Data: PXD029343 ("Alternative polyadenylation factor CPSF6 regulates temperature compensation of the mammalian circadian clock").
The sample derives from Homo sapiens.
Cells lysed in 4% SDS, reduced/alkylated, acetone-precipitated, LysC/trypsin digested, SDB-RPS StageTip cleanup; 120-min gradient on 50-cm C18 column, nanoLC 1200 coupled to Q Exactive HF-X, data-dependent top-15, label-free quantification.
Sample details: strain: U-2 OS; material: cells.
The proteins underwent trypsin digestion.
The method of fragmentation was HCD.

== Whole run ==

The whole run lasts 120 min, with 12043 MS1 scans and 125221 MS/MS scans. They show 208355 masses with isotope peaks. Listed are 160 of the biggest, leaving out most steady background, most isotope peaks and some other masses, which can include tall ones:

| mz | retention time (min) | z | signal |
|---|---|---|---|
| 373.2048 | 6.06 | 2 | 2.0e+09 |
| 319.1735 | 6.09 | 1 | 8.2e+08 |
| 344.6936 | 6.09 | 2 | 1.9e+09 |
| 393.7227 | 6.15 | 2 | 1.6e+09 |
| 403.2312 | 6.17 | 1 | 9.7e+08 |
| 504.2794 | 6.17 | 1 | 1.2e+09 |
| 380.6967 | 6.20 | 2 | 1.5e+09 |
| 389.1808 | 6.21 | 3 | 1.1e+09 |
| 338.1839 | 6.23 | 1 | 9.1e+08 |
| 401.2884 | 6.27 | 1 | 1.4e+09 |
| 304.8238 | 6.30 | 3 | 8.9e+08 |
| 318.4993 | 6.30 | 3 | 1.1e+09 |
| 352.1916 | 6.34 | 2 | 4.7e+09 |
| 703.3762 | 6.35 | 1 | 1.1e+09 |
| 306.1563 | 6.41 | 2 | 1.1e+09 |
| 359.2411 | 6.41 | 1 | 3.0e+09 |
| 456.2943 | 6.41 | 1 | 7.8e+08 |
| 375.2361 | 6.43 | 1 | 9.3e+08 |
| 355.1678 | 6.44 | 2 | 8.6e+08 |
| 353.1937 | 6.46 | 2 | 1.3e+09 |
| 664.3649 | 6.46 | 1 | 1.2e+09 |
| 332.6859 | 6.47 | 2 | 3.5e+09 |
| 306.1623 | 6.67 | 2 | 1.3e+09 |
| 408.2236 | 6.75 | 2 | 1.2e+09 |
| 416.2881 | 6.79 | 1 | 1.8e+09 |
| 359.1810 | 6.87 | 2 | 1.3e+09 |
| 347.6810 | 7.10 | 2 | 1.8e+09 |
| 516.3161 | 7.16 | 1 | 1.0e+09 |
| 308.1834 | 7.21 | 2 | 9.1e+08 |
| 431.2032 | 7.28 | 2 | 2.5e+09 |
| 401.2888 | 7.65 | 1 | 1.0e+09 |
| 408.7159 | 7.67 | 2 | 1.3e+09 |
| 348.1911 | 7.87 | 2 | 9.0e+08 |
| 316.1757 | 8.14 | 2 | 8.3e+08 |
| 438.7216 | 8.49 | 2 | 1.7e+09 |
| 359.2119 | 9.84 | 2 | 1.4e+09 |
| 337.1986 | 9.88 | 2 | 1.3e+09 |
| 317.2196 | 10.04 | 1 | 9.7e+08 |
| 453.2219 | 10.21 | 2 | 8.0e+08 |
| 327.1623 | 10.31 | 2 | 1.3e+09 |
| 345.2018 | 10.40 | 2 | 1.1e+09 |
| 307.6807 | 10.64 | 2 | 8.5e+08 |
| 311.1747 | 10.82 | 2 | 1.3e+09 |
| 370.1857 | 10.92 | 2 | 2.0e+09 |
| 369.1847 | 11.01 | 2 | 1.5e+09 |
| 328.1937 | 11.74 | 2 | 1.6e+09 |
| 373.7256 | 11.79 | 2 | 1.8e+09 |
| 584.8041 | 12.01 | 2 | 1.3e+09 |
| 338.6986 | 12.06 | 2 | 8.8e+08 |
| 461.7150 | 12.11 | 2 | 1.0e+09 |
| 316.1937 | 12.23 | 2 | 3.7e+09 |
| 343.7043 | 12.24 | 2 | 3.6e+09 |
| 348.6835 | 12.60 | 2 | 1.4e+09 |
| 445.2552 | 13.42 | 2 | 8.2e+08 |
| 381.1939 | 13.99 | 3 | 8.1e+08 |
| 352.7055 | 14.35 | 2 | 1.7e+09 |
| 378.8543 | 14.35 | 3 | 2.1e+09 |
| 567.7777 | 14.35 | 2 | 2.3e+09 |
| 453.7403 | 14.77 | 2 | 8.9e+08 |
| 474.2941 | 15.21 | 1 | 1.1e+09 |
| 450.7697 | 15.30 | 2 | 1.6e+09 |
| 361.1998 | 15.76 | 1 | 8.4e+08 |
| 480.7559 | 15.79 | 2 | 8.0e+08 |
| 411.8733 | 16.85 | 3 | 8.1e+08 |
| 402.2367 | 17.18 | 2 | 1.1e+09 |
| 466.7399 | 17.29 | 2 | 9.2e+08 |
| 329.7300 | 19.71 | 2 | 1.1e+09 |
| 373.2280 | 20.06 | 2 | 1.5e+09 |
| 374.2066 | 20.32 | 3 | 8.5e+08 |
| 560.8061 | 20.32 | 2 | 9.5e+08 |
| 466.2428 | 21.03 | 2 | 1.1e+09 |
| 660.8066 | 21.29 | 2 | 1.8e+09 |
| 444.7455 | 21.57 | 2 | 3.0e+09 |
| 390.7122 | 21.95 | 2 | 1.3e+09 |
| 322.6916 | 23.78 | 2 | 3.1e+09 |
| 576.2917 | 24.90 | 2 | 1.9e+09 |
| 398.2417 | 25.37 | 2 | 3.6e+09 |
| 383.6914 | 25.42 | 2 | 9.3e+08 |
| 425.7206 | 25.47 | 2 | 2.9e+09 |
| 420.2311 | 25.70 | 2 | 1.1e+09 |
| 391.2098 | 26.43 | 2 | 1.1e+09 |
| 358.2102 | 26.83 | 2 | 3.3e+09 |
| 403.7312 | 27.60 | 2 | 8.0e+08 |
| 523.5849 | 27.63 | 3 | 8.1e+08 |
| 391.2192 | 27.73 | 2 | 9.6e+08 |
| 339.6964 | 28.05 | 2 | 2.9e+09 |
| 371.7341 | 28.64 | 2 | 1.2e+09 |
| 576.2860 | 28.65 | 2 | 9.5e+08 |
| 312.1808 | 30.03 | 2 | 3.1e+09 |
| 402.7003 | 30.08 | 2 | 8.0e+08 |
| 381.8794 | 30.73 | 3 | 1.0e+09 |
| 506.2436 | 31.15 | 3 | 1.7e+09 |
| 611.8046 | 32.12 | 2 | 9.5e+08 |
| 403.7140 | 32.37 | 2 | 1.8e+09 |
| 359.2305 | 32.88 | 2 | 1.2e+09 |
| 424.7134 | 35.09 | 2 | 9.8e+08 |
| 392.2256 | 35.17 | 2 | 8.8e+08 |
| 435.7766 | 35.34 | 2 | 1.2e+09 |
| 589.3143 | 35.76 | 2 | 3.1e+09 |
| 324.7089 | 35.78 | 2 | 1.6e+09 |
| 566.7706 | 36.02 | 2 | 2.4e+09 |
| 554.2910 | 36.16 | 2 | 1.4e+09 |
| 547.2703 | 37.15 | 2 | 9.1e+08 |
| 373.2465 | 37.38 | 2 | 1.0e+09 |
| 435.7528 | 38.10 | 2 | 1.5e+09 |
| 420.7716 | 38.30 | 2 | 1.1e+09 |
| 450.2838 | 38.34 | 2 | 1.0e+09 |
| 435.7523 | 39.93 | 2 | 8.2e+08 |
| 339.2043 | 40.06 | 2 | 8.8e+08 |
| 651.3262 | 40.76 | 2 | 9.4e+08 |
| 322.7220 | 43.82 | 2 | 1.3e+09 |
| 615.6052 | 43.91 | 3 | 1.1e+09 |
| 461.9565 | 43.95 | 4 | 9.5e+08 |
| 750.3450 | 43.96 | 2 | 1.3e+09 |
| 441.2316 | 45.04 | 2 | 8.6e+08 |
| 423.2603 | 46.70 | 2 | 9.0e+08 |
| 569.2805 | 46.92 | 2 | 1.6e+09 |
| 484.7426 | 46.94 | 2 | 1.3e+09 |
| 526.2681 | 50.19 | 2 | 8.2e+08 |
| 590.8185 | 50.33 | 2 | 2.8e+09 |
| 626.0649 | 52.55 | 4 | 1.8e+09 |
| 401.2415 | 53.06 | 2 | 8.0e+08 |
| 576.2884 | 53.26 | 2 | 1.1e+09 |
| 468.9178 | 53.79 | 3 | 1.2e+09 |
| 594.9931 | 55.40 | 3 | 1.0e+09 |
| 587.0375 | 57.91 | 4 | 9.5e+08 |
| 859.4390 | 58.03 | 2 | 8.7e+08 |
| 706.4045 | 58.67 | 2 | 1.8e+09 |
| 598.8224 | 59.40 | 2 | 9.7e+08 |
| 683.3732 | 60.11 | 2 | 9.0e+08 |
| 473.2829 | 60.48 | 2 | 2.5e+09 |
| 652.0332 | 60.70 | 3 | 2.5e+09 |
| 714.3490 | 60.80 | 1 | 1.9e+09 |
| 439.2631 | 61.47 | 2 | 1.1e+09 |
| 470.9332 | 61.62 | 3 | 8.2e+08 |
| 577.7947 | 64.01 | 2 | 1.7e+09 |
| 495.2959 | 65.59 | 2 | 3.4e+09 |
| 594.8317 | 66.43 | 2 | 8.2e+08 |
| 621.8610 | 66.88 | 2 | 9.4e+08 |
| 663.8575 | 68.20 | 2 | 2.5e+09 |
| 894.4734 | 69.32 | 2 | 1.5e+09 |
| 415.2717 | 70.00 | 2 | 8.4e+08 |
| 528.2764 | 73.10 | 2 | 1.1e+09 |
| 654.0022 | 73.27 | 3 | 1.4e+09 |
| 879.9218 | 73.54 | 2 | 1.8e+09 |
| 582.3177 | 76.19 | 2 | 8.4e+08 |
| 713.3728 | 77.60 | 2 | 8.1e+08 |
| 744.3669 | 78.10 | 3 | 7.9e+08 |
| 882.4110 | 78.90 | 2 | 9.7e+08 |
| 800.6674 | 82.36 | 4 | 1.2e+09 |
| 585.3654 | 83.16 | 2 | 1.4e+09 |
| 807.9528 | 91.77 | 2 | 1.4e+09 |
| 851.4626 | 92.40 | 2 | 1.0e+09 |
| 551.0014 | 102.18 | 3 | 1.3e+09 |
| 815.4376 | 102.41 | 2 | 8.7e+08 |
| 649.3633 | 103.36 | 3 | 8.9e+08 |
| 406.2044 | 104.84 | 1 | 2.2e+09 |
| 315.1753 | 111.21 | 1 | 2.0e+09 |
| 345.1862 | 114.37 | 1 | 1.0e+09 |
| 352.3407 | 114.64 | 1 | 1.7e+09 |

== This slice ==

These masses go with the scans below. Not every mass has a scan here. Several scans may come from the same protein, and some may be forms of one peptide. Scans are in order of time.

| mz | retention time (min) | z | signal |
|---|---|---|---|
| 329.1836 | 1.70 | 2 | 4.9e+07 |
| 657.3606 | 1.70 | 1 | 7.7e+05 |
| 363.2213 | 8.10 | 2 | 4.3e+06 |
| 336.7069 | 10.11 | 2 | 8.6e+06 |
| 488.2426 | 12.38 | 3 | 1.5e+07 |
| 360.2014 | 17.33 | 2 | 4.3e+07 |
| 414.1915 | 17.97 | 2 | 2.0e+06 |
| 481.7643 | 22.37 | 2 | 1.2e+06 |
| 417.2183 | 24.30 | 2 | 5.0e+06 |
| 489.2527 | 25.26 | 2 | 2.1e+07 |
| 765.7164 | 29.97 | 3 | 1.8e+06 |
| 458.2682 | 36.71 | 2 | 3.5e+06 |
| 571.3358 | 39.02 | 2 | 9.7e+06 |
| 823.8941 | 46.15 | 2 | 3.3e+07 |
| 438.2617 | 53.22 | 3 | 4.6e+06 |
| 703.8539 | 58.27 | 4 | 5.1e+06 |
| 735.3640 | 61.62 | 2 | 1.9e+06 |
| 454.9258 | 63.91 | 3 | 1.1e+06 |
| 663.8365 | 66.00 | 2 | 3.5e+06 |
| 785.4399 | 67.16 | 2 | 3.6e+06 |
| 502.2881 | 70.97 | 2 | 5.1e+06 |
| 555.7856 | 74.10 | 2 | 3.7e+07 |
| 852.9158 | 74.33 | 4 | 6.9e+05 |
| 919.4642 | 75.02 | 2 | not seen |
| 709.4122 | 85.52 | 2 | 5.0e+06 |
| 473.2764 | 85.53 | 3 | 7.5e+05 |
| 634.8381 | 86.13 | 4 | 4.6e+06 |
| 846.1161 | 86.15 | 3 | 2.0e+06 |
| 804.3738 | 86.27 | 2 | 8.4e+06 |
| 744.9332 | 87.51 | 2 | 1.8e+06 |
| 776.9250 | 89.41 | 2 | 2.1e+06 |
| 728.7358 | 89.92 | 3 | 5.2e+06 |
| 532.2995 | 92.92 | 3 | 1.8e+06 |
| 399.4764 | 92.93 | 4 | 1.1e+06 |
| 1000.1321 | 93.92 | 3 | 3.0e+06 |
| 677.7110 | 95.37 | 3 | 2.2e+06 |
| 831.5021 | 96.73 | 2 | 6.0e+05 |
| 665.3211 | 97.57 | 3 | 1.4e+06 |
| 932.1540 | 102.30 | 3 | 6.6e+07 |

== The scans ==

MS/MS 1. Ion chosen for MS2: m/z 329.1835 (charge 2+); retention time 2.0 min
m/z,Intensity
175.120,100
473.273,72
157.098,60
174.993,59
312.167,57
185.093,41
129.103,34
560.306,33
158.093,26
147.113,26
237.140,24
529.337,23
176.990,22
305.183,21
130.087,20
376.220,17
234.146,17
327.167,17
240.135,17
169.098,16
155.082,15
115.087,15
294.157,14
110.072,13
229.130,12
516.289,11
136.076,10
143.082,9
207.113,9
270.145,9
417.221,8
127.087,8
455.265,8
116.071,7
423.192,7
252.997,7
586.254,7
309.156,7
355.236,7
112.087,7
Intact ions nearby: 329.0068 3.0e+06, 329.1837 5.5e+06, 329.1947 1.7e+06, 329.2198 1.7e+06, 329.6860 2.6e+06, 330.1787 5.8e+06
Assignment: PSPAASK
Probability correct: 99%
Other possibilities: n/a
Protein: Thioredoxin-dependent peroxide reductase, mitochondrial (PRDX3, P30048)
Assigned peaks:
129.103,y(1)-H2O
130.087,y(1)-NH3
147.113,y(1)
157.098,a(2)
185.093,b(2)
234.146,y(2)
237.140,y(5)++
240.135,int(PAA)
305.183,y(3)
327.167,int(SPAA)
376.220,y(4)
455.265,y(5)-H2O
473.273,y(5)
560.306,y(6)

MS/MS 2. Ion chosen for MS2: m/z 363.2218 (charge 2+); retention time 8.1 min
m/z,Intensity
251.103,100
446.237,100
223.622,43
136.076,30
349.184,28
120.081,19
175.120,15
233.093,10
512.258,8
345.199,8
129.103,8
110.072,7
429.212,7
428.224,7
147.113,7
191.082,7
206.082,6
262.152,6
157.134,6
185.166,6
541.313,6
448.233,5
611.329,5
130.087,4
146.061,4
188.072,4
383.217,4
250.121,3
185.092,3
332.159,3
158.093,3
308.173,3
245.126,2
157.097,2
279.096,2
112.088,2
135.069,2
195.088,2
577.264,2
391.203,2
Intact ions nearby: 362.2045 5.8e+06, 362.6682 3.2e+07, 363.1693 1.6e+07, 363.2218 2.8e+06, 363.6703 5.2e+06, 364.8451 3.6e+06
Assignment: AIGHLSK
Probability correct: 85%
Other possibilities: n/a
Protein: Elongator complex protein 1 (ELP1, O95163)
Assigned peaks:
110.072,H immonium
129.103,y(1)-H2O
130.087,y(1)-NH3
147.113,y(1)
157.134,a(2)
262.152,y(5)-H2O++
541.313,y(5)

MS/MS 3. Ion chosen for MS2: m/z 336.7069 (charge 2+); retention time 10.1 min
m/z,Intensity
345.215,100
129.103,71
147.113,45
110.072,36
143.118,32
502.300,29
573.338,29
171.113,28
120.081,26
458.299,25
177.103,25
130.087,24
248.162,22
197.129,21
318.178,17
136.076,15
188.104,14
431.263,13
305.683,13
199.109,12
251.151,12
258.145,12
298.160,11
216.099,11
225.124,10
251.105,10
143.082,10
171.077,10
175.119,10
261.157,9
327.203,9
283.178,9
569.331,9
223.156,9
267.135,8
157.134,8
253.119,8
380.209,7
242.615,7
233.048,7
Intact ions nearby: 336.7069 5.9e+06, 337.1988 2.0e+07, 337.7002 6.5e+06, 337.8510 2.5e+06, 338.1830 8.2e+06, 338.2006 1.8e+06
Assignment: VAAINGK
Probability correct: 50%
Other possibilities: VAALNGK [50%]
Protein: Solute carrier family 22 member 12 (SLC22A12, Q96S37) (or a close relative)
Assigned peaks under the best match:
129.103,y(1)-H2O
130.087,y(1)-NH3
143.118,a(2)
147.113,y(1)
171.113,b(2)
318.178,y(3)
431.263,y(4)
502.300,y(5)
573.338,y(6)

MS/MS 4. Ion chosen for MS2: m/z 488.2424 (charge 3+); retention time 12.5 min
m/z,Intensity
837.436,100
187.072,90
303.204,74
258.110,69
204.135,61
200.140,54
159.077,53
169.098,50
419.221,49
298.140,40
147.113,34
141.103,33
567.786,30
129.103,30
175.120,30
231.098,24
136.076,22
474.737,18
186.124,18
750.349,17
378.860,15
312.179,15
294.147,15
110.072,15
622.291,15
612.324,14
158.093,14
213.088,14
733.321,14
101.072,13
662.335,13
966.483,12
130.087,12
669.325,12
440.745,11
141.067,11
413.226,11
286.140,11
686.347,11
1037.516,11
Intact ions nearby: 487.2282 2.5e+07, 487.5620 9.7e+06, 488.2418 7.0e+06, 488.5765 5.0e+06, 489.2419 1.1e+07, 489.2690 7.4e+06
Assignment: DAAAPAEPQAQHTR
Probability correct: 98%
Other possibilities: n/a
Protein: Wolframin (WFS1, O76024)
Assigned peaks:
101.072,Q immonium
110.072,H immonium
141.103,int(AP-CO)
158.093,y(1)-NH3
159.077,a(2)
169.098,int(AP)
175.120,y(1)
187.072,b(2)
258.110,b(3)
298.140,int(PAE)
413.226,y(3)
419.221,y(7)++
474.737,y(8)-H2O++
567.786,y(10)++
612.324,y(5)
837.436,y(7)
966.483,y(8)
1037.516,y(9)

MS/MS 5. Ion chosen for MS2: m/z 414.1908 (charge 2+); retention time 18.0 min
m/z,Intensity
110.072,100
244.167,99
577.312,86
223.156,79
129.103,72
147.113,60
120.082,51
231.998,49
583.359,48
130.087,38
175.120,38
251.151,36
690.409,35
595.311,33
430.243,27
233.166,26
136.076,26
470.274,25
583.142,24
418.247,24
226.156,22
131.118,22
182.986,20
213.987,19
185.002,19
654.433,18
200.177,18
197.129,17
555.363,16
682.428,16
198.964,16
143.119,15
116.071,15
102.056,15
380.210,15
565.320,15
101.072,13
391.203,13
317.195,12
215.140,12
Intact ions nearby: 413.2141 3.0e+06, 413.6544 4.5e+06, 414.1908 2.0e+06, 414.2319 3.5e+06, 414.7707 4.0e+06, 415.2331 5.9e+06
Assignment: M(ox)DFTAAR
Probability correct: 90%
Other possibilities: n/a
Protein: DnaJ homolog subfamily C member 3 (DNAJC3, Q13217)
Assigned peaks:
120.082,F immonium
175.120,y(1)
317.195,y(3)
418.247,y(4)
565.320,y(5)

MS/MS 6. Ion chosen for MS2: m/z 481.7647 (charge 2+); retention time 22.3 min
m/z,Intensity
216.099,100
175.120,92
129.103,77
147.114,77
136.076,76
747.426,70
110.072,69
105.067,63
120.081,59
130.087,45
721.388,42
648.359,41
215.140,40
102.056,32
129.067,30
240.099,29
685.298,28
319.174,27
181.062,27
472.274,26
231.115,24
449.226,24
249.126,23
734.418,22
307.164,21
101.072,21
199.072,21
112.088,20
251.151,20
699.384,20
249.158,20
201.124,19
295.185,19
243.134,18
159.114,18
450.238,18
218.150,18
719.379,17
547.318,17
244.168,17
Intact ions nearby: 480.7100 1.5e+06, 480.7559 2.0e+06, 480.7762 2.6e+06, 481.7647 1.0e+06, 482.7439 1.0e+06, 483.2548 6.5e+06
Assignment: SQVTDTLAK
Probability correct: 99%
Other possibilities: n/a
Protein: Cytochrome b5 reductase 4 (CYB5R4, Q7L1T6)
Assigned peaks:
101.072,Q immonium
129.103,y(1)-H2O
130.087,y(1)-NH3
147.114,y(1)
199.072,b(2)-NH3
201.124,y(2)-NH3
216.099,b(2)
218.150,y(2)
648.359,y(6)
747.426,y(7)

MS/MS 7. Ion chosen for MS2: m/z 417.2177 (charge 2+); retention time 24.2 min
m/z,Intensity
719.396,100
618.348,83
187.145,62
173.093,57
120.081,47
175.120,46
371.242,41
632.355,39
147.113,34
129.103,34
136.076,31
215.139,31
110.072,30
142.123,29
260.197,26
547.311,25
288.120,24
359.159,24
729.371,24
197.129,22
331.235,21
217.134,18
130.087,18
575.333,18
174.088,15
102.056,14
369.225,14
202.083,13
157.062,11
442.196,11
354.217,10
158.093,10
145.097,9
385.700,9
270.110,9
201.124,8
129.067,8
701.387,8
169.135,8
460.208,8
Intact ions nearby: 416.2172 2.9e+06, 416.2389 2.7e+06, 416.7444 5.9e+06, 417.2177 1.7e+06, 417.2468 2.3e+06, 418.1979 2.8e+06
Assignment: NSGGFPVR
Probability correct: 99%
Other possibilities: n/a
Protein: Elongator complex protein 1 (ELP1, O95163)
Assigned peaks:
120.081,F immonium
158.093,y(1)-NH3
174.088,a(2)
175.120,y(1)
202.083,b(2)
354.217,y(3)-NH3
371.242,y(3)
575.333,y(5)
632.355,y(6)

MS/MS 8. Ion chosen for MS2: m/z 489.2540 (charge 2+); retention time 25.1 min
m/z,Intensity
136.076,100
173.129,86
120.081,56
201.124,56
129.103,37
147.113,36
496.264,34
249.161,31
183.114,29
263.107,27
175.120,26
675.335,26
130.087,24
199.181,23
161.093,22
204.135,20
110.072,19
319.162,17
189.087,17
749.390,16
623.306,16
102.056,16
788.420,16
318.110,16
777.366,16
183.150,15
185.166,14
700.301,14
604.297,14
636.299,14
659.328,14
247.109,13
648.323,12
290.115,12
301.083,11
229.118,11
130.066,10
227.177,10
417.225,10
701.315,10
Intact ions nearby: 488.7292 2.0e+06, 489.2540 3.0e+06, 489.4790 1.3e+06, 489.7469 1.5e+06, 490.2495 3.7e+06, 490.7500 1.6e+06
Assignment: TSLADDNLK picked at isotope +1
Probability correct: 85%
Other possibilities: n/a
Assigned peaks:
129.103,y(1)-H2O
130.087,y(1)-NH3
147.113,y(1)
161.093,a(2)
189.087,b(2)
604.297,y(5)
675.335,y(6)
788.420,y(7)

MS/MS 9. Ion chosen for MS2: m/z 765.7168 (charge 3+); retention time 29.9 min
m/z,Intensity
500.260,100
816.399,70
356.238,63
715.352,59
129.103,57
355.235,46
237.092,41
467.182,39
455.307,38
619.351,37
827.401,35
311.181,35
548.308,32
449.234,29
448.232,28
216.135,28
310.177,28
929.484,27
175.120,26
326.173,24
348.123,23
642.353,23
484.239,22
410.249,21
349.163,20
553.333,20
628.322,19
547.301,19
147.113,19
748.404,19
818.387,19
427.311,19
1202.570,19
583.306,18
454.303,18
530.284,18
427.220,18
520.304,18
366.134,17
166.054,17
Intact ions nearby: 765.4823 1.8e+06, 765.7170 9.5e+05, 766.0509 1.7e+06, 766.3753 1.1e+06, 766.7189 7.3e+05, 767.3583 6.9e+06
Assignment: SKPVETPPEQN(deam)GTLTSQPNNR
Probability correct: 85%
Other possibilities: n/a
Protein: Synaptosomal-associated protein 29 (SNAP29, O95721)
Assigned peaks:
175.120,y(1)
216.135,b(2)
326.173,int(PVE)
427.220,int(PVET)
500.260,y(4)
628.322,y(5)
642.353,b(6)
715.352,y(6)
816.399,y(7)
818.387,y(15)-H2O++
827.401,y(15)++
929.484,y(8)

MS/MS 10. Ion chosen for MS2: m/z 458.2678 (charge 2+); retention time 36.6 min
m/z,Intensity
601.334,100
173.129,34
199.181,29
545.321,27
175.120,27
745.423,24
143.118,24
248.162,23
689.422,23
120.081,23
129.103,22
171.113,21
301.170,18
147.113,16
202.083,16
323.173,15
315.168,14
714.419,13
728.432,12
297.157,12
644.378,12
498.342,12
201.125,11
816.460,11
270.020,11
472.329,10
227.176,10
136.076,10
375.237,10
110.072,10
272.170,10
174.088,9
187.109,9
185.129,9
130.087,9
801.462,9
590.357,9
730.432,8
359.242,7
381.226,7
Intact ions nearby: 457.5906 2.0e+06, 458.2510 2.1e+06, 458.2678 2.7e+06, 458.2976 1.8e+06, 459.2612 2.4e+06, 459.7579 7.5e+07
Assignment: VATGDLAIR
Probability correct: 99%
Other possibilities: n/a
Protein: Condensin complex subunit 1 (NCAPD2, Q15021)
Assigned peaks:
143.118,a(2)
171.113,b(2)
175.120,y(1)
359.242,y(3)
472.329,y(4)
644.378,y(6)
745.423,y(7)
816.460,y(8)

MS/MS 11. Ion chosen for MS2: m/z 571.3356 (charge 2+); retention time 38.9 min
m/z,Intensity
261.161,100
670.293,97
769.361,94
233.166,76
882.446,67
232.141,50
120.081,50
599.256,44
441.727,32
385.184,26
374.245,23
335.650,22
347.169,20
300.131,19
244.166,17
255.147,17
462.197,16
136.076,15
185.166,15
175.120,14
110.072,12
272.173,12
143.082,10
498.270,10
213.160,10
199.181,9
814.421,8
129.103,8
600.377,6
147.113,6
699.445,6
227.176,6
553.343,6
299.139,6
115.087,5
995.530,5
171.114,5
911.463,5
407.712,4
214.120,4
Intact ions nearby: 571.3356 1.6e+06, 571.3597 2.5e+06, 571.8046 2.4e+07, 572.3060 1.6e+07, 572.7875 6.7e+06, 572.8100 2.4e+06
Assignment: AAATQVAVSVPK
Probability correct: 80%
Other possibilities: n/a
Protein: Eukaryotic translation initiation factor 4 gamma 1 (EIF4G1, Q04637), if the peptide is right
Assigned peaks:
115.087,a(2)
129.103,y(1)-H2O
143.082,b(2)
147.113,y(1)
214.120,b(3)
244.166,y(2)
600.377,y(6)
699.445,y(7)

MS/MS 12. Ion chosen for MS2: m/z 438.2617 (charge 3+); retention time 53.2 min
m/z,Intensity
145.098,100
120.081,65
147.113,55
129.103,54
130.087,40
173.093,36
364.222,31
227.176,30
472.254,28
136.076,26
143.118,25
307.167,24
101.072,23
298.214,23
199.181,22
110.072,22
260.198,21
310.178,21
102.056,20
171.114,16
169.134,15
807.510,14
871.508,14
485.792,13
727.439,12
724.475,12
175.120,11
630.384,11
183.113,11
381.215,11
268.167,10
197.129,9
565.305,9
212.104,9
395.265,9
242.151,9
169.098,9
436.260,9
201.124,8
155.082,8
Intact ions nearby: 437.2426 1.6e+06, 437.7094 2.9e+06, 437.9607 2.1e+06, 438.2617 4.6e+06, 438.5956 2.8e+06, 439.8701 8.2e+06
Assignment: TAGLVM(ox)THLILK
Probability correct: 99%
Other possibilities: n/a
Protein: Condensin complex subunit 1 (NCAPD2, Q15021)
Assigned peaks:
110.072,H immonium
129.103,y(1)-H2O
130.087,y(1)-NH3
145.098,a(2)
147.113,y(1)
155.082,b(2)-H2O
173.093,b(2)
212.104,b(3)-H2O
242.151,int(AGL)
260.198,y(2)
436.260,y(7)++
485.792,y(8)++
724.475,y(6)
807.510,y(7)-CH4SO
871.508,y(7)

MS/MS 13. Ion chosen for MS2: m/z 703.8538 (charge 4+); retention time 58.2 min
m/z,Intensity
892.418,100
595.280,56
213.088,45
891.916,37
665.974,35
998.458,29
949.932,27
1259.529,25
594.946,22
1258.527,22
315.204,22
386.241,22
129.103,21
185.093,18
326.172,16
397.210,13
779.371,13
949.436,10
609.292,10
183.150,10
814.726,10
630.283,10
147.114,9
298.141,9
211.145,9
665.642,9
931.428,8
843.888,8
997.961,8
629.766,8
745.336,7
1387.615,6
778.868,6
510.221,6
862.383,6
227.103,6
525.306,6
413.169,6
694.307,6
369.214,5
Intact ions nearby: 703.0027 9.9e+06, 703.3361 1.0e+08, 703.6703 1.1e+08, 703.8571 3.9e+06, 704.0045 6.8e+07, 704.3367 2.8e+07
Assignment: none found

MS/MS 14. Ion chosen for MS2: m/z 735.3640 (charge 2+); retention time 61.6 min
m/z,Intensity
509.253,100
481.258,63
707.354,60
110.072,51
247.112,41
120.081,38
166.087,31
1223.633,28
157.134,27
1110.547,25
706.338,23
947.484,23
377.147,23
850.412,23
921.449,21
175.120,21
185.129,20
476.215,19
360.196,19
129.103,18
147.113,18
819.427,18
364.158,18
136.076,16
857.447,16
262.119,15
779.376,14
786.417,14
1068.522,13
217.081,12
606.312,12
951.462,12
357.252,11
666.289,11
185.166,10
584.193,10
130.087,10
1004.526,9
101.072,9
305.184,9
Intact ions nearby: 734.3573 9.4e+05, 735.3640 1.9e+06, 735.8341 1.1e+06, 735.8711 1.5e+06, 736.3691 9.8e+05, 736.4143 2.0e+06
Assignment: VM(ox)LYQISEEVSR
Probability correct: 90%
Other possibilities: n/a
Protein: Caspase-8 (CASP8, Q14790)
Assigned peaks:
101.072,Q immonium
136.076,Y immonium
175.120,y(1)
247.112,b(2)
360.196,b(3)
706.338,y(6)
819.427,y(7)
947.484,y(8)
1110.547,y(9)
1223.633,y(10)
Apparently also in the isolation window: ALSEFAALM(ox)NTER (2+, m/z 734.86): b(2) 185.129, y(5) 666.289, y(6) 779.376, y(7) 850.412, y(8) 921.449, y(9) 1068.522

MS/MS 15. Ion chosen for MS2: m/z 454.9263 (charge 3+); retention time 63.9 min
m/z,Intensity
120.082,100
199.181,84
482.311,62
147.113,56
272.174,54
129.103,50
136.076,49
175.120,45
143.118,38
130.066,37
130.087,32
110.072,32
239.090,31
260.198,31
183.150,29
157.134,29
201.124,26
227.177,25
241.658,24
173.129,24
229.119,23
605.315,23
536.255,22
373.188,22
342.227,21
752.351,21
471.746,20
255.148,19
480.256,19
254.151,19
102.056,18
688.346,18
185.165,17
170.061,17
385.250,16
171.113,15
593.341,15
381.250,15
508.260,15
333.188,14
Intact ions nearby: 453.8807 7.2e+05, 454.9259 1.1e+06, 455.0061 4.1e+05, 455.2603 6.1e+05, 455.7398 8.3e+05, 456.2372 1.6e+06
Assignment: IIATVLM(ox)TEDIK
Probability correct: 90%
Other possibilities: n/a
Protein: Eukaryotic translation initiation factor 4 gamma 1 (EIF4G1, Q04637)
Assigned peaks:
102.056,E immonium
129.103,y(1)-H2O
130.087,y(1)-NH3
147.113,y(1)
199.181,a(2)
227.177,b(2)
260.198,y(2)
381.250,b(4)-H2O
605.315,y(5)
752.351,y(6)

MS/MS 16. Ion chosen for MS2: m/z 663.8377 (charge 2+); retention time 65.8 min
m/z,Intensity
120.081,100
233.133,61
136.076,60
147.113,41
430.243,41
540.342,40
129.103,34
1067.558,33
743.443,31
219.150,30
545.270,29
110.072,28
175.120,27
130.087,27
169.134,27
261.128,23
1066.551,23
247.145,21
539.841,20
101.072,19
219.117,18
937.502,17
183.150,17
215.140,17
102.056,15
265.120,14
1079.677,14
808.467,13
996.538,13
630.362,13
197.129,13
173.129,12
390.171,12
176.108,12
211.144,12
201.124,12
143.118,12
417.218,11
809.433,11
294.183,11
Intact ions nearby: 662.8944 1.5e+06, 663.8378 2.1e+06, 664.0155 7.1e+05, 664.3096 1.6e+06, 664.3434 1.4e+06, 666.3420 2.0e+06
Assignment: M(ox)LEESNLSFLK
Probability correct: 90%
Other possibilities: n/a
Protein: Caspase-8 (CASP8, Q14790)
Assigned peaks:
102.056,E immonium
120.081,F immonium
129.103,y(1)-H2O
130.087,y(1)-NH3
147.113,y(1)
197.129,b(2)-CH4SO
233.133,a(2)
261.128,b(2)
390.171,b(3)
808.467,y(7)
937.502,y(8)
1066.551,y(9)

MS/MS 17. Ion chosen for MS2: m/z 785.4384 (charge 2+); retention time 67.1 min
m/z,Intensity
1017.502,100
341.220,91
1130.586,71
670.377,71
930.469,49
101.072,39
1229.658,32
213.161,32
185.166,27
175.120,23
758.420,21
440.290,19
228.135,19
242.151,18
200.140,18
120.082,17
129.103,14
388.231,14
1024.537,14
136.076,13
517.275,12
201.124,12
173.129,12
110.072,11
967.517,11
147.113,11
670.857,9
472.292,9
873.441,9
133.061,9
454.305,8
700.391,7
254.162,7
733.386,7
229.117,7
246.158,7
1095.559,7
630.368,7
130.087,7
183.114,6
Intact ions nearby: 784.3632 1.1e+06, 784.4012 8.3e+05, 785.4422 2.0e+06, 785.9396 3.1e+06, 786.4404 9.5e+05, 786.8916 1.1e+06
Assignment: VLQVLSGDQLEAAAR
Probability correct: 99%
Other possibilities: n/a
Protein: Condensin complex subunit 1 (NCAPD2, Q15021)
Assigned peaks:
101.072,Q immonium
173.129,int(LS-CO)
175.120,y(1)
183.114,int(LS-H2O)
185.166,a(2)
200.140,int(QV-CO)
201.124,int(LS)
213.161,b(2)
228.135,int(QV)
242.151,int(LQ)
246.158,y(2)
341.220,b(3)
388.231,y(4)
440.290,b(4)
454.305,int(LQVL)
517.275,y(5)
758.420,y(7)
873.441,y(8)
930.469,y(9)
1017.502,y(10)
1130.586,y(11)
1229.658,y(12)

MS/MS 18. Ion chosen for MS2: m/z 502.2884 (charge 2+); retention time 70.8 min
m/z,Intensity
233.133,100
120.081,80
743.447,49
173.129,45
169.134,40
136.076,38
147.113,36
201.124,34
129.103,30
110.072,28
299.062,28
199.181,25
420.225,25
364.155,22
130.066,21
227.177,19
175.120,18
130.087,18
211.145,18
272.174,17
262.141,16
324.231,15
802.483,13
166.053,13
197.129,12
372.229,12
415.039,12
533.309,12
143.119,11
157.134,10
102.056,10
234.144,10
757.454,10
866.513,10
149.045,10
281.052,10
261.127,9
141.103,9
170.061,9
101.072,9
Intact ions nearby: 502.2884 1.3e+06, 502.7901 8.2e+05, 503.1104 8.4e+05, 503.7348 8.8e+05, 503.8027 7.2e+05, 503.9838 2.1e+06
Assignment: M(ox)LPLIWSK
Probability correct: 99%
Other possibilities: n/a
Protein: Condensin complex subunit 1 (NCAPD2, Q15021)
Assigned peaks:
129.103,y(1)-H2O
130.087,y(1)-NH3
147.113,y(1)
197.129,b(2)-CH4SO
233.133,a(2)
234.144,y(2)
261.127,b(2)
324.231,int(LPL)
372.229,y(6)++
420.225,y(3)
533.309,y(4)
743.447,y(6)

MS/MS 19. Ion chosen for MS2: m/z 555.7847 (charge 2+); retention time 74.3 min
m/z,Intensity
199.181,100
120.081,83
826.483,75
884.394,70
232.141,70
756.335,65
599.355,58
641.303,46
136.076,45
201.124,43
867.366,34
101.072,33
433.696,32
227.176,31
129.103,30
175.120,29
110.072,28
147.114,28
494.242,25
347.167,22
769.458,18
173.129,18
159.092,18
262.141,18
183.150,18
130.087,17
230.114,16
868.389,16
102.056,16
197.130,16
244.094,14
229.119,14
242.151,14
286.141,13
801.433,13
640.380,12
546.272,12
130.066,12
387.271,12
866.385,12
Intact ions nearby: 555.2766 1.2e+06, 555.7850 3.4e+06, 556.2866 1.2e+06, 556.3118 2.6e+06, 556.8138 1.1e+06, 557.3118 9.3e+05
Assignment: no reliable match
Part of the spectrum fits: DGLGGLPDIVR (2+, m/z 556.31): y(1) 175.120, b(3) 286.141, y(3) 387.271, y(5) 599.355, y(7) 769.458, y(8) 826.483

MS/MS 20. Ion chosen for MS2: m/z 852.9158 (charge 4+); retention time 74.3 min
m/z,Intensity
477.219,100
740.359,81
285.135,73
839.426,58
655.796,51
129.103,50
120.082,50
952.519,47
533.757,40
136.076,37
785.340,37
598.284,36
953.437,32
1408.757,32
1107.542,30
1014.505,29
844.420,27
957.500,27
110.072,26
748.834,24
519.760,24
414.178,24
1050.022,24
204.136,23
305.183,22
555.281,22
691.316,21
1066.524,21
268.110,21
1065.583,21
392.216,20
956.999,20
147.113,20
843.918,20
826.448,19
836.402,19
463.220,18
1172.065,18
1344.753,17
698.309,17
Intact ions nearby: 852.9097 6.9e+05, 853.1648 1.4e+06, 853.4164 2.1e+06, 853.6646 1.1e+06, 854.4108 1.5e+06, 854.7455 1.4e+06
Assignment: FHEFHSPALEDADFDNKPM(ox)VLLVGQYSTGK
Probability correct: 99%
Other possibilities: n/a
Protein: EH domain-containing protein 1 (EHD1, Q9H4M9) (or a close relative)
Assigned peaks:
110.072,H immonium
120.082,F immonium
129.103,y(1)-H2O
136.076,Y immonium
147.113,y(1)
204.136,y(2)
285.135,b(2)
305.183,y(3)
392.216,y(4)
414.178,b(3)
477.219,b(8)++
533.757,b(9)++
555.281,y(5)
598.284,b(10)++
655.796,b(11)++
691.316,b(12)++
698.309,b(5)
740.359,y(7)
748.834,b(13)++
785.340,b(6)
839.426,y(8)
952.519,y(9)
953.437,b(8)
956.999,y(17)++
957.500,y(17)++ iso1
1014.505,y(18)++
1050.022,y(19)++
1066.524,b(9)
1107.542,y(20)++
1172.065,y(21)++
1344.753,y(13)-CH4SO
1408.757,y(13)

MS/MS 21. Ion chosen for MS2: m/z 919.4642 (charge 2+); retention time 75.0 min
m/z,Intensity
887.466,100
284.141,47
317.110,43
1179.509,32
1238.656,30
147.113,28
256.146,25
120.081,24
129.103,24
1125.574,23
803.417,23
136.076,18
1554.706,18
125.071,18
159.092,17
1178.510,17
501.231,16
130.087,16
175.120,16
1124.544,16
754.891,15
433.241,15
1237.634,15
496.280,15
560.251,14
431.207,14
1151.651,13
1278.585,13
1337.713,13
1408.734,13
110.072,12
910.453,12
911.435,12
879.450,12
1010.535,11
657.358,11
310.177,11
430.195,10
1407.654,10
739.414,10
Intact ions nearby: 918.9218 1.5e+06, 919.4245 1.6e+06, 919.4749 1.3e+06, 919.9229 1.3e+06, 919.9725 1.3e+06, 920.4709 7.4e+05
Assignment: SNDLAVLDASN(deam)QISVYK
Probability correct: 50%
Other possibilities: SNDLAVLDASNQ(deam)ISVYK [5%]
Protein: Elongator complex protein 1 (ELP1, O95163), if the peptide is right
Assigned peaks under the best match:
129.103,y(1)-H2O
130.087,y(1)-NH3
136.076,Y immonium
147.113,y(1)
310.177,y(2)
317.110,b(3)
430.195,b(4)
496.280,y(4)
501.231,b(5)
910.453,prec-H2O++
1337.713,y(12)
1408.734,y(13)

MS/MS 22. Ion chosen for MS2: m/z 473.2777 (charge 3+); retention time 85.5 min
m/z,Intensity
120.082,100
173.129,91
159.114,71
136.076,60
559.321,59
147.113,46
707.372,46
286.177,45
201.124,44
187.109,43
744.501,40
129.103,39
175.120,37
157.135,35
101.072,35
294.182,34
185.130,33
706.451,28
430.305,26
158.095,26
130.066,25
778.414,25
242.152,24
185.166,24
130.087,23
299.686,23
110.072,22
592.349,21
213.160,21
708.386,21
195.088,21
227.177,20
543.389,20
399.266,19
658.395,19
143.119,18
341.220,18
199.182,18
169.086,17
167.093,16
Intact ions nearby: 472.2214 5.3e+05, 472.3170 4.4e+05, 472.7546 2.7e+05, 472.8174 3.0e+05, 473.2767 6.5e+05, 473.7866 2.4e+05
Assignment: SVVLQLADGQIFK
Probability correct: 99%
Other possibilities: n/a
Protein: Elongator complex protein 1 (ELP1, O95163)
Assigned peaks:
101.072,Q immonium
120.082,F immonium
129.103,y(1)-H2O
130.087,y(1)-NH3
147.113,y(1)
159.114,a(2)
187.109,b(2)
286.177,b(3)
294.182,y(2)
341.220,int(VLQ)
399.266,b(4)
592.349,y(5)
707.372,y(6)
778.414,y(7)

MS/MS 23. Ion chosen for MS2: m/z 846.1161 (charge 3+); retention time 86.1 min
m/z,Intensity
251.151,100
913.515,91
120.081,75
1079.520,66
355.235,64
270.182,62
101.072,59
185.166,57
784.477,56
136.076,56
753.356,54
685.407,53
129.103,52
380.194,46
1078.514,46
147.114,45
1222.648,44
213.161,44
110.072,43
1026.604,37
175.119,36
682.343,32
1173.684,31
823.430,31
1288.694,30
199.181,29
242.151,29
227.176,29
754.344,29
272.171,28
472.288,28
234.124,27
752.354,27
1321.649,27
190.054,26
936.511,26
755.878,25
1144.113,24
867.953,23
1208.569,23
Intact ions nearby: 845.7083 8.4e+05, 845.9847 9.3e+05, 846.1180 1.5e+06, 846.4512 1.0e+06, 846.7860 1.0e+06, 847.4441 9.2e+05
Assignment: LHEWTKPENLDFIEVNVSLPR
Probability correct: 99%
Other possibilities: n/a
Protein: Leukocyte elastase inhibitor (SERPINB1, P30740)
Assigned peaks:
110.072,H immonium
120.081,F immonium
175.119,y(1)
251.151,b(2)
272.171,y(2)
380.194,b(3)
472.288,y(4)
682.343,b(11)++
685.407,y(6)
755.878,b(12)++
784.477,y(7)
913.515,y(8)
1026.604,y(9)
1173.684,y(10)
1288.694,y(11)

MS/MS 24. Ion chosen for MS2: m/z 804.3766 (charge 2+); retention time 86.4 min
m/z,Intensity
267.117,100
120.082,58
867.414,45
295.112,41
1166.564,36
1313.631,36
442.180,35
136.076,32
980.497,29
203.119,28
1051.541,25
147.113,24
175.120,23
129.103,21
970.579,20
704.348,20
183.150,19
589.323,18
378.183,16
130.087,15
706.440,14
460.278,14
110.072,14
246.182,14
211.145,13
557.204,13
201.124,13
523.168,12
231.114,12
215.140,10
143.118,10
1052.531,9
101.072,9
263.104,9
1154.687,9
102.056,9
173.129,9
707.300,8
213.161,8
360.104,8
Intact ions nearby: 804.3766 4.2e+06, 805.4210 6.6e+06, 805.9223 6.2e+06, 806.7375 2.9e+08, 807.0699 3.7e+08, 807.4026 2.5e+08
Assignment: M(ox)FFDALYDEDVVK
Probability correct: 99%
Other possibilities: n/a
Protein: Eukaryotic translation initiation factor 4 gamma 1 (EIF4G1, Q04637)
Assigned peaks:
102.056,E immonium
120.082,F immonium
129.103,y(1)-H2O
130.087,y(1)-NH3
136.076,Y immonium
147.113,y(1)
231.114,b(2)-CH4SO
246.182,y(2)
263.104,int(FD)
267.117,a(2)
295.112,b(2)
360.104,int(DED)
378.183,b(3)-CH4SO
442.180,b(3)
460.278,y(4)
523.168,int(YDED)
557.204,b(4)
589.323,y(5)
704.348,y(6)
867.414,y(7)
980.497,y(8)
1051.541,y(9)
1166.564,y(10)
1313.631,y(11)

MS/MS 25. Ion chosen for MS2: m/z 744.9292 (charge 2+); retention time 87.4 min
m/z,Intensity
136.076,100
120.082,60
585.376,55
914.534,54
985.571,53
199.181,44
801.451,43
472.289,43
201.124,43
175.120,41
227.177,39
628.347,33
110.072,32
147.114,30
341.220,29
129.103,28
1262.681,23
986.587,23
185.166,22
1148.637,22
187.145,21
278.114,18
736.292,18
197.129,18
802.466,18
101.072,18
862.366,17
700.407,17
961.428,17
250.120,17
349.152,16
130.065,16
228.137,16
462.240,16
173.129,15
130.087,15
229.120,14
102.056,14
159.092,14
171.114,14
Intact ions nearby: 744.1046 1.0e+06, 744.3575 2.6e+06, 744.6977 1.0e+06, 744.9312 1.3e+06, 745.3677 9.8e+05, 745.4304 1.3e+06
Assignment: ILNYALTDIPSLR
Probability correct: 99%
Other possibilities: n/a
Protein: Cytochrome b5 reductase 4 (CYB5R4, Q7L1T6)
Assigned peaks:
136.076,Y immonium
173.129,int(SL-CO)
175.120,y(1)
199.181,a(2)
201.124,int(SL)
227.177,b(2)
228.137,int(LN)
229.120,int(DI)
250.120,int(NY-CO)
278.114,int(NY)
341.220,b(3)
349.152,int(NYA)
462.240,int(LNYA)
472.289,y(4)
585.376,y(5)
700.407,y(6)
801.451,y(7)
914.534,y(8)
985.571,y(9)
1148.637,y(10)
1262.681,y(11)

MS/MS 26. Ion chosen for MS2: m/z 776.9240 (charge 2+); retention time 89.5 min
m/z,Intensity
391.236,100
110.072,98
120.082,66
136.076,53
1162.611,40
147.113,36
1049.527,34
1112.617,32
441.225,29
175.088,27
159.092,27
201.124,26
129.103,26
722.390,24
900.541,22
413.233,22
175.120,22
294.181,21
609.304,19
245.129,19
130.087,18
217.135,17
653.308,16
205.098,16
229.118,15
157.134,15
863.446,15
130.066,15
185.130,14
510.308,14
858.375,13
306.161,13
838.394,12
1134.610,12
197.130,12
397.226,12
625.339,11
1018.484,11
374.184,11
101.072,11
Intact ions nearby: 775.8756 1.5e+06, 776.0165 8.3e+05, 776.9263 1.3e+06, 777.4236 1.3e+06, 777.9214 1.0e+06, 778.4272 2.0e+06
Assignment: GFVHPDPLWIPFK
Probability correct: 99%
Other possibilities: n/a
Protein: Condensin complex subunit 1 (NCAPD2, Q15021)
Assigned peaks:
110.072,H immonium
120.082,F immonium
129.103,y(1)-H2O
130.087,y(1)-NH3
147.113,y(1)
159.092,W immonium
205.098,b(2)
217.135,int(PF-CO)
245.129,int(PF)
294.181,y(2)
391.236,y(3)
397.226,int(PLW)
413.233,a(4)
441.225,b(4)
510.308,int(PLWI)
609.304,int(PDPLW)
625.339,y(10)++
653.308,b(6)
722.390,int(PDPLWI)
863.446,b(8)
900.541,y(7)
1049.527,b(9)
1112.617,y(9)
1134.610,a(10)
1162.611,b(10)

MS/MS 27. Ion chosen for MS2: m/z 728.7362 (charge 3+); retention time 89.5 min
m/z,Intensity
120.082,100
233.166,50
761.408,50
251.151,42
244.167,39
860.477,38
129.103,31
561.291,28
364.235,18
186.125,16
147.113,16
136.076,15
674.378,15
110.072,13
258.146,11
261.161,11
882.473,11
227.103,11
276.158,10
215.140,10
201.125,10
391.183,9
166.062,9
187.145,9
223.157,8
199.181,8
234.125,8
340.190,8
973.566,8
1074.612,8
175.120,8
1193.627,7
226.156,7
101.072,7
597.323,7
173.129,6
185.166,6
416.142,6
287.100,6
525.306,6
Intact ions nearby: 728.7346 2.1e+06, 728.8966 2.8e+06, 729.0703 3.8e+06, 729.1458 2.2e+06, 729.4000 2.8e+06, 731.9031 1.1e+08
Assignment: GKPEIVGSNLDTLVSIGLDEK
Probability correct: 99%
Other possibilities: n/a
Protein: Condensin complex subunit 1 (NCAPD2, Q15021)
Assigned peaks:
129.103,y(1)-H2O
147.113,y(1)
186.125,b(2)
258.146,y(2)-H2O
276.158,y(2)
340.190,int(PEI)
391.183,y(3)
525.306,b(5)
561.291,y(5)
674.378,y(6)
761.408,y(7)
860.477,y(8)
882.473,b(9)
973.566,y(9)
1074.612,y(10)
1193.627,b(12)-H2O

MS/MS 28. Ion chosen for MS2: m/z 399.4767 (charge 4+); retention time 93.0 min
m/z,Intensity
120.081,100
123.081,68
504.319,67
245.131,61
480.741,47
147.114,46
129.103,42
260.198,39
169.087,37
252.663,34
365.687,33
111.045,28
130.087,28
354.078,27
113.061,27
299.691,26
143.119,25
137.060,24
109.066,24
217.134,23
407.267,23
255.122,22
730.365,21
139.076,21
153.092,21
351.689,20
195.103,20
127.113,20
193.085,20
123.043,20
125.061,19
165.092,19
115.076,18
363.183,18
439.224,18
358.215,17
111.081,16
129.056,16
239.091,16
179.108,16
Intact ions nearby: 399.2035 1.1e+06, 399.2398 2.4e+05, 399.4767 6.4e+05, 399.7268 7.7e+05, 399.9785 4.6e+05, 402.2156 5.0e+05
Assignment: N(deam)GLLHGHFTLPFLK
Probability correct: 85%
Other possibilities: n/a
Protein: Elongator complex protein 1 (ELP1, O95163)
Assigned peaks:
120.081,F immonium
129.103,y(1)-H2O
130.087,y(1)-NH3
147.114,y(1)
252.663,y(4)++
260.198,y(2)
358.215,int(LPF)
365.687,b(7)++
407.267,y(3)
439.224,b(8)++
480.741,b(9)-H2O++
504.319,y(4)
730.365,b(7)

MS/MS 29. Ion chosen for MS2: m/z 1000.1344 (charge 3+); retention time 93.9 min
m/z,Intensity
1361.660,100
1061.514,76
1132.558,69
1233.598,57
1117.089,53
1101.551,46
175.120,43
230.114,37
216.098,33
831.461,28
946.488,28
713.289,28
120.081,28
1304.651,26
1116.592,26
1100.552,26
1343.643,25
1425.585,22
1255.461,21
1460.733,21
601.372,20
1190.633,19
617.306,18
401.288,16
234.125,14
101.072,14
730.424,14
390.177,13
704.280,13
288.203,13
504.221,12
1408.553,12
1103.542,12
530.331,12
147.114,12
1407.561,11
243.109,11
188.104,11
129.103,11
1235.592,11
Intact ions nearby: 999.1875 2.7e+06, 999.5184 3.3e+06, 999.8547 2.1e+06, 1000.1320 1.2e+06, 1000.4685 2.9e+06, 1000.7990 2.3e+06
Assignment: NTSSETTM(ox)EEELGLVGATADDTEAELIR
Probability correct: 99%
Other possibilities: n/a
Protein: Condensin complex subunit 1 (NCAPD2, Q15021)
Assigned peaks:
175.120,y(1)
188.104,a(2)
216.098,b(2)
230.114,int(GAT)
288.203,y(2)
401.288,y(3)
530.331,y(4)
601.372,y(5)
617.306,y(11)++
704.280,b(7)-NH3
831.461,y(7)
946.488,y(8)
1061.514,y(9)
1132.558,y(10)
1233.598,y(11)
1255.461,b(11)
1304.651,y(12)
1343.643,y(13)-H2O
1361.660,y(13)
1407.561,b(13)-H2O
1408.553,b(13)-NH3
1425.585,b(13)
1460.733,y(14)

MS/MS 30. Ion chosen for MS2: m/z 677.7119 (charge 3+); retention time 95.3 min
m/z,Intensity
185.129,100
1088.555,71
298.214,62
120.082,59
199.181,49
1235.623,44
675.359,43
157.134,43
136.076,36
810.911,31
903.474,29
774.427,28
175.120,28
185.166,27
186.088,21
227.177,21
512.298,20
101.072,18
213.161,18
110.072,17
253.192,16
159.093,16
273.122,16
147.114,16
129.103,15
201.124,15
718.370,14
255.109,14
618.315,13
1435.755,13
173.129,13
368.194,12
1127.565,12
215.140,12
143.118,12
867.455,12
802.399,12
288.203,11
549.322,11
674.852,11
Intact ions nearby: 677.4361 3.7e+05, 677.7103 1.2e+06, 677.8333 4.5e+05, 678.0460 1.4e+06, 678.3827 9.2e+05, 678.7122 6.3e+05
Assignment: LALIGQSLFGQEVYSHLR
Probability correct: 99%
Other possibilities: n/a
Protein: Mitochondrial 10-formyltetrahydrofolate dehydrogenase (ALDH1L2, Q3SY69)
Assigned peaks:
101.072,Q immonium
110.072,H immonium
120.082,F immonium
136.076,Y immonium
157.134,a(2)
173.129,int(SL-CO)
175.120,y(1)
185.129,b(2)
186.088,int(GQ)
199.181,int(LI-CO)
201.124,int(SL)
227.177,int(LI)
255.109,int(GQS-H2O)
273.122,int(GQS)
288.203,y(2)
298.214,b(3)
512.298,y(4)
618.315,y(10)++
674.852,y(11)++
675.359,y(5)
718.370,y(12)++
774.427,y(6)
802.399,y(14)-NH3++
810.911,y(14)++
867.455,y(15)++
903.474,y(7)
1088.555,y(9)
1235.623,y(10)
1435.755,y(12)

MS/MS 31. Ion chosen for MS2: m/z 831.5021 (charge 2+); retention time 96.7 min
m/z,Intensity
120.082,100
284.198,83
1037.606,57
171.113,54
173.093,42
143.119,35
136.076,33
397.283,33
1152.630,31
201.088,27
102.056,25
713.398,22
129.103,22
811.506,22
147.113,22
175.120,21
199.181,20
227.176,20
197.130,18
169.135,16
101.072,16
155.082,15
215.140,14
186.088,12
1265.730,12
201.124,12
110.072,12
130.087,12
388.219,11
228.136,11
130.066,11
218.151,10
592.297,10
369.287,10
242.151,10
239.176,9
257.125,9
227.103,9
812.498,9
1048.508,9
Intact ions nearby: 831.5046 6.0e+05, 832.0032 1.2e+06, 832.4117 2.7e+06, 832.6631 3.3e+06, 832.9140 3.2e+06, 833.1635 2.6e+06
Assignment: AVLLIDPEPQIAALAK
Probability correct: 99%
Other possibilities: n/a
Protein: Condensin complex subunit 1 (NCAPD2, Q15021)
Assigned peaks:
101.072,Q immonium
102.056,E immonium
129.103,y(1)-H2O
130.087,y(1)-NH3
143.119,a(2)
147.113,y(1)
171.113,b(2)
199.181,int(LL-CO)
201.124,y(2)-NH3
218.151,y(2)
227.103,int(PE)
227.176,int(LL)
242.151,int(QI)
284.198,b(3)
369.287,a(4)
397.283,b(4)
811.506,y(8)
1037.606,y(10)
1152.630,y(11)

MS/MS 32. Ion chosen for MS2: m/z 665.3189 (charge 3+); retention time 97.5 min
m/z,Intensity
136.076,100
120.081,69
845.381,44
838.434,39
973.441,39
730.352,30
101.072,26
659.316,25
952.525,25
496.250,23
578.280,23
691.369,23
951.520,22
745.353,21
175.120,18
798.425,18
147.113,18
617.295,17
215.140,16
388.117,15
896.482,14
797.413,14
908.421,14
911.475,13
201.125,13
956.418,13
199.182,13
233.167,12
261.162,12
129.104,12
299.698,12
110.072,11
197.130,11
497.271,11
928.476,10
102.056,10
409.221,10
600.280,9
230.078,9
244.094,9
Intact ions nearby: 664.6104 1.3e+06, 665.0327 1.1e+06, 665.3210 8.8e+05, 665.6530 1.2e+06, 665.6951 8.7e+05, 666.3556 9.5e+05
Assignment: QEM(ox)LVQYLQDAYSFSR
Probability correct: 99%
Other possibilities: n/a
Protein: Condensin complex subunit 1 (NCAPD2, Q15021)
Assigned peaks:
101.072,a(1)
102.056,E immonium
120.081,F immonium
136.076,Y immonium
175.120,y(1)
244.094,int(QD)
388.117,b(3)-NH3
409.221,y(3)
496.250,y(4)
600.280,b(5)-NH3
617.295,b(5)
659.316,y(5)
730.352,y(6)
745.353,b(6)
845.381,y(7)
908.421,b(7)
956.418,y(8)-NH3
973.441,y(8)
Apparently also in the isolation window: QATTIIADNIIFLSDQTK (3+, m/z 664.70): y(1) 147.113, y(5) 578.280, y(7) 838.434, b(9) 928.476, y(8) 951.520

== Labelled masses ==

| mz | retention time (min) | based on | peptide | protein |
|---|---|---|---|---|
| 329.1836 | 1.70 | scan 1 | PSPAASK | PRDX3 |
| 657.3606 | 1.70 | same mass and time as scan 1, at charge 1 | PSPAASK | PRDX3 |
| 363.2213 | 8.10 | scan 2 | AIGHLSK | ELP1 |
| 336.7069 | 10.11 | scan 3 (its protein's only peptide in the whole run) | VAAINGK (I or L uncertain) | SLC22A12 (or a close relative) (rests on one peptide) |
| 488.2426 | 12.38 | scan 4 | DAAAPAEPQAQHTR | WFS1 |
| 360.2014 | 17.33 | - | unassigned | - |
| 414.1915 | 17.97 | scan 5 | M(ox)DFTAAR | DNAJC3 |
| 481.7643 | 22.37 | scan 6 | SQVTDTLAK | CYB5R4 |
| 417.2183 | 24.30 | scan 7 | NSGGFPVR | ELP1 |
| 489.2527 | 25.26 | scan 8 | TSLADDNLK picked at isotope +1 | - |
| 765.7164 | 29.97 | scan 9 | SKPVETPPEQN(deam)GTLTSQPNNR | SNAP29 |
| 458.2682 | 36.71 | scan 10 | VATGDLAIR | NCAPD2 |
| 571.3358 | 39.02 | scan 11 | AAATQVAVSVPK (uncertain) | EIF4G1, if the peptide is right |
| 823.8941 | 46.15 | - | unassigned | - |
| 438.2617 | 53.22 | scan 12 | TAGLVM(ox)THLILK | NCAPD2 |
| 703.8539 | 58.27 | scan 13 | unassigned | - |
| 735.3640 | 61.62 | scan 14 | VM(ox)LYQISEEVSR | CASP8 |
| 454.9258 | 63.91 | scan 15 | IIATVLM(ox)TEDIK | EIF4G1 |
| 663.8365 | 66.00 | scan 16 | M(ox)LEESNLSFLK | CASP8 |
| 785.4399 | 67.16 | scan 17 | VLQVLSGDQLEAAAR | NCAPD2 |
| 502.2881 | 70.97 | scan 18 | M(ox)LPLIWSK | NCAPD2 |
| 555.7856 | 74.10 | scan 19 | unassigned | - |
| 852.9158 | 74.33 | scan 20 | FHEFHSPALEDADFDNKPM(ox)VLLVGQYSTGK | EHD1 (or a close relative) |
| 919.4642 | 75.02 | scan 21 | SNDLAVLDASN(deam)QISVYK (only a guess) | ELP1, if the peptide is right |
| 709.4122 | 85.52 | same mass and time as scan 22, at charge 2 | SVVLQLADGQIFK | ELP1 |
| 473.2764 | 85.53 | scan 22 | SVVLQLADGQIFK | ELP1 |
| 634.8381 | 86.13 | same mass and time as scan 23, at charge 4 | LHEWTKPENLDFIEVNVSLPR | SERPINB1 |
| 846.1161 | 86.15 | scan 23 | LHEWTKPENLDFIEVNVSLPR | SERPINB1 |
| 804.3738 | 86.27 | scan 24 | M(ox)FFDALYDEDVVK | EIF4G1 |
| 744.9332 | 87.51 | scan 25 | ILNYALTDIPSLR | CYB5R4 |
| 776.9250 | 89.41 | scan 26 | GFVHPDPLWIPFK | NCAPD2 |
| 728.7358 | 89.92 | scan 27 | GKPEIVGSNLDTLVSIGLDEK | NCAPD2 |
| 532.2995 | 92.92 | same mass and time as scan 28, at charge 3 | N(deam)GLLHGHFTLPFLK | ELP1 |
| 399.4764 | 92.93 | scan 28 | N(deam)GLLHGHFTLPFLK | ELP1 |
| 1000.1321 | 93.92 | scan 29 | NTSSETTM(ox)EEELGLVGATADDTEAELIR | NCAPD2 |
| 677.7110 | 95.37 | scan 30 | LALIGQSLFGQEVYSHLR | ALDH1L2 |
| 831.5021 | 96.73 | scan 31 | AVLLIDPEPQIAALAK | NCAPD2 |
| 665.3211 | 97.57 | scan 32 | QEM(ox)LVQYLQDAYSFSR | NCAPD2 |
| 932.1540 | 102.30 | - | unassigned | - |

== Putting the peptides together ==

- Scans 2, 7, 22 and 28: 4 peptides of Elongator complex protein 1 (ELP1, O95163). These scans cover residues 271-284, 568-580, 595-602 and 946-952 of its 1332 residues. Scan 21 may belong here too.
- Scans 6 and 25: 2 peptides of Cytochrome b5 reductase 4 (CYB5R4, Q7L1T6). These scans cover residues 154-162 and 408-420 of its 521 residues.
- Scans 10, 12, 17, 18, 26, 27, 29, 31 and 32: 9 peptides of Condensin complex subunit 1 (NCAPD2, Q15021). These scans cover residues 345-359, 617-632, 678-685, 784-804, 856-868, 970-997, 1077-1085, 1111-1122 and 1135-1150 of its 1401 residues.
- Scans 14 and 16: 2 peptides of Caspase-8 (CASP8, Q14790). These scans cover residues 53-63 and 103-114 of its 479 residues.
- Scans 15 and 24: 2 peptides of Eukaryotic translation initiation factor 4 gamma 1 (EIF4G1, Q04637). These scans cover residues 715-726 and 1544-1556 of its 1599 residues. Scan 11 may belong here too.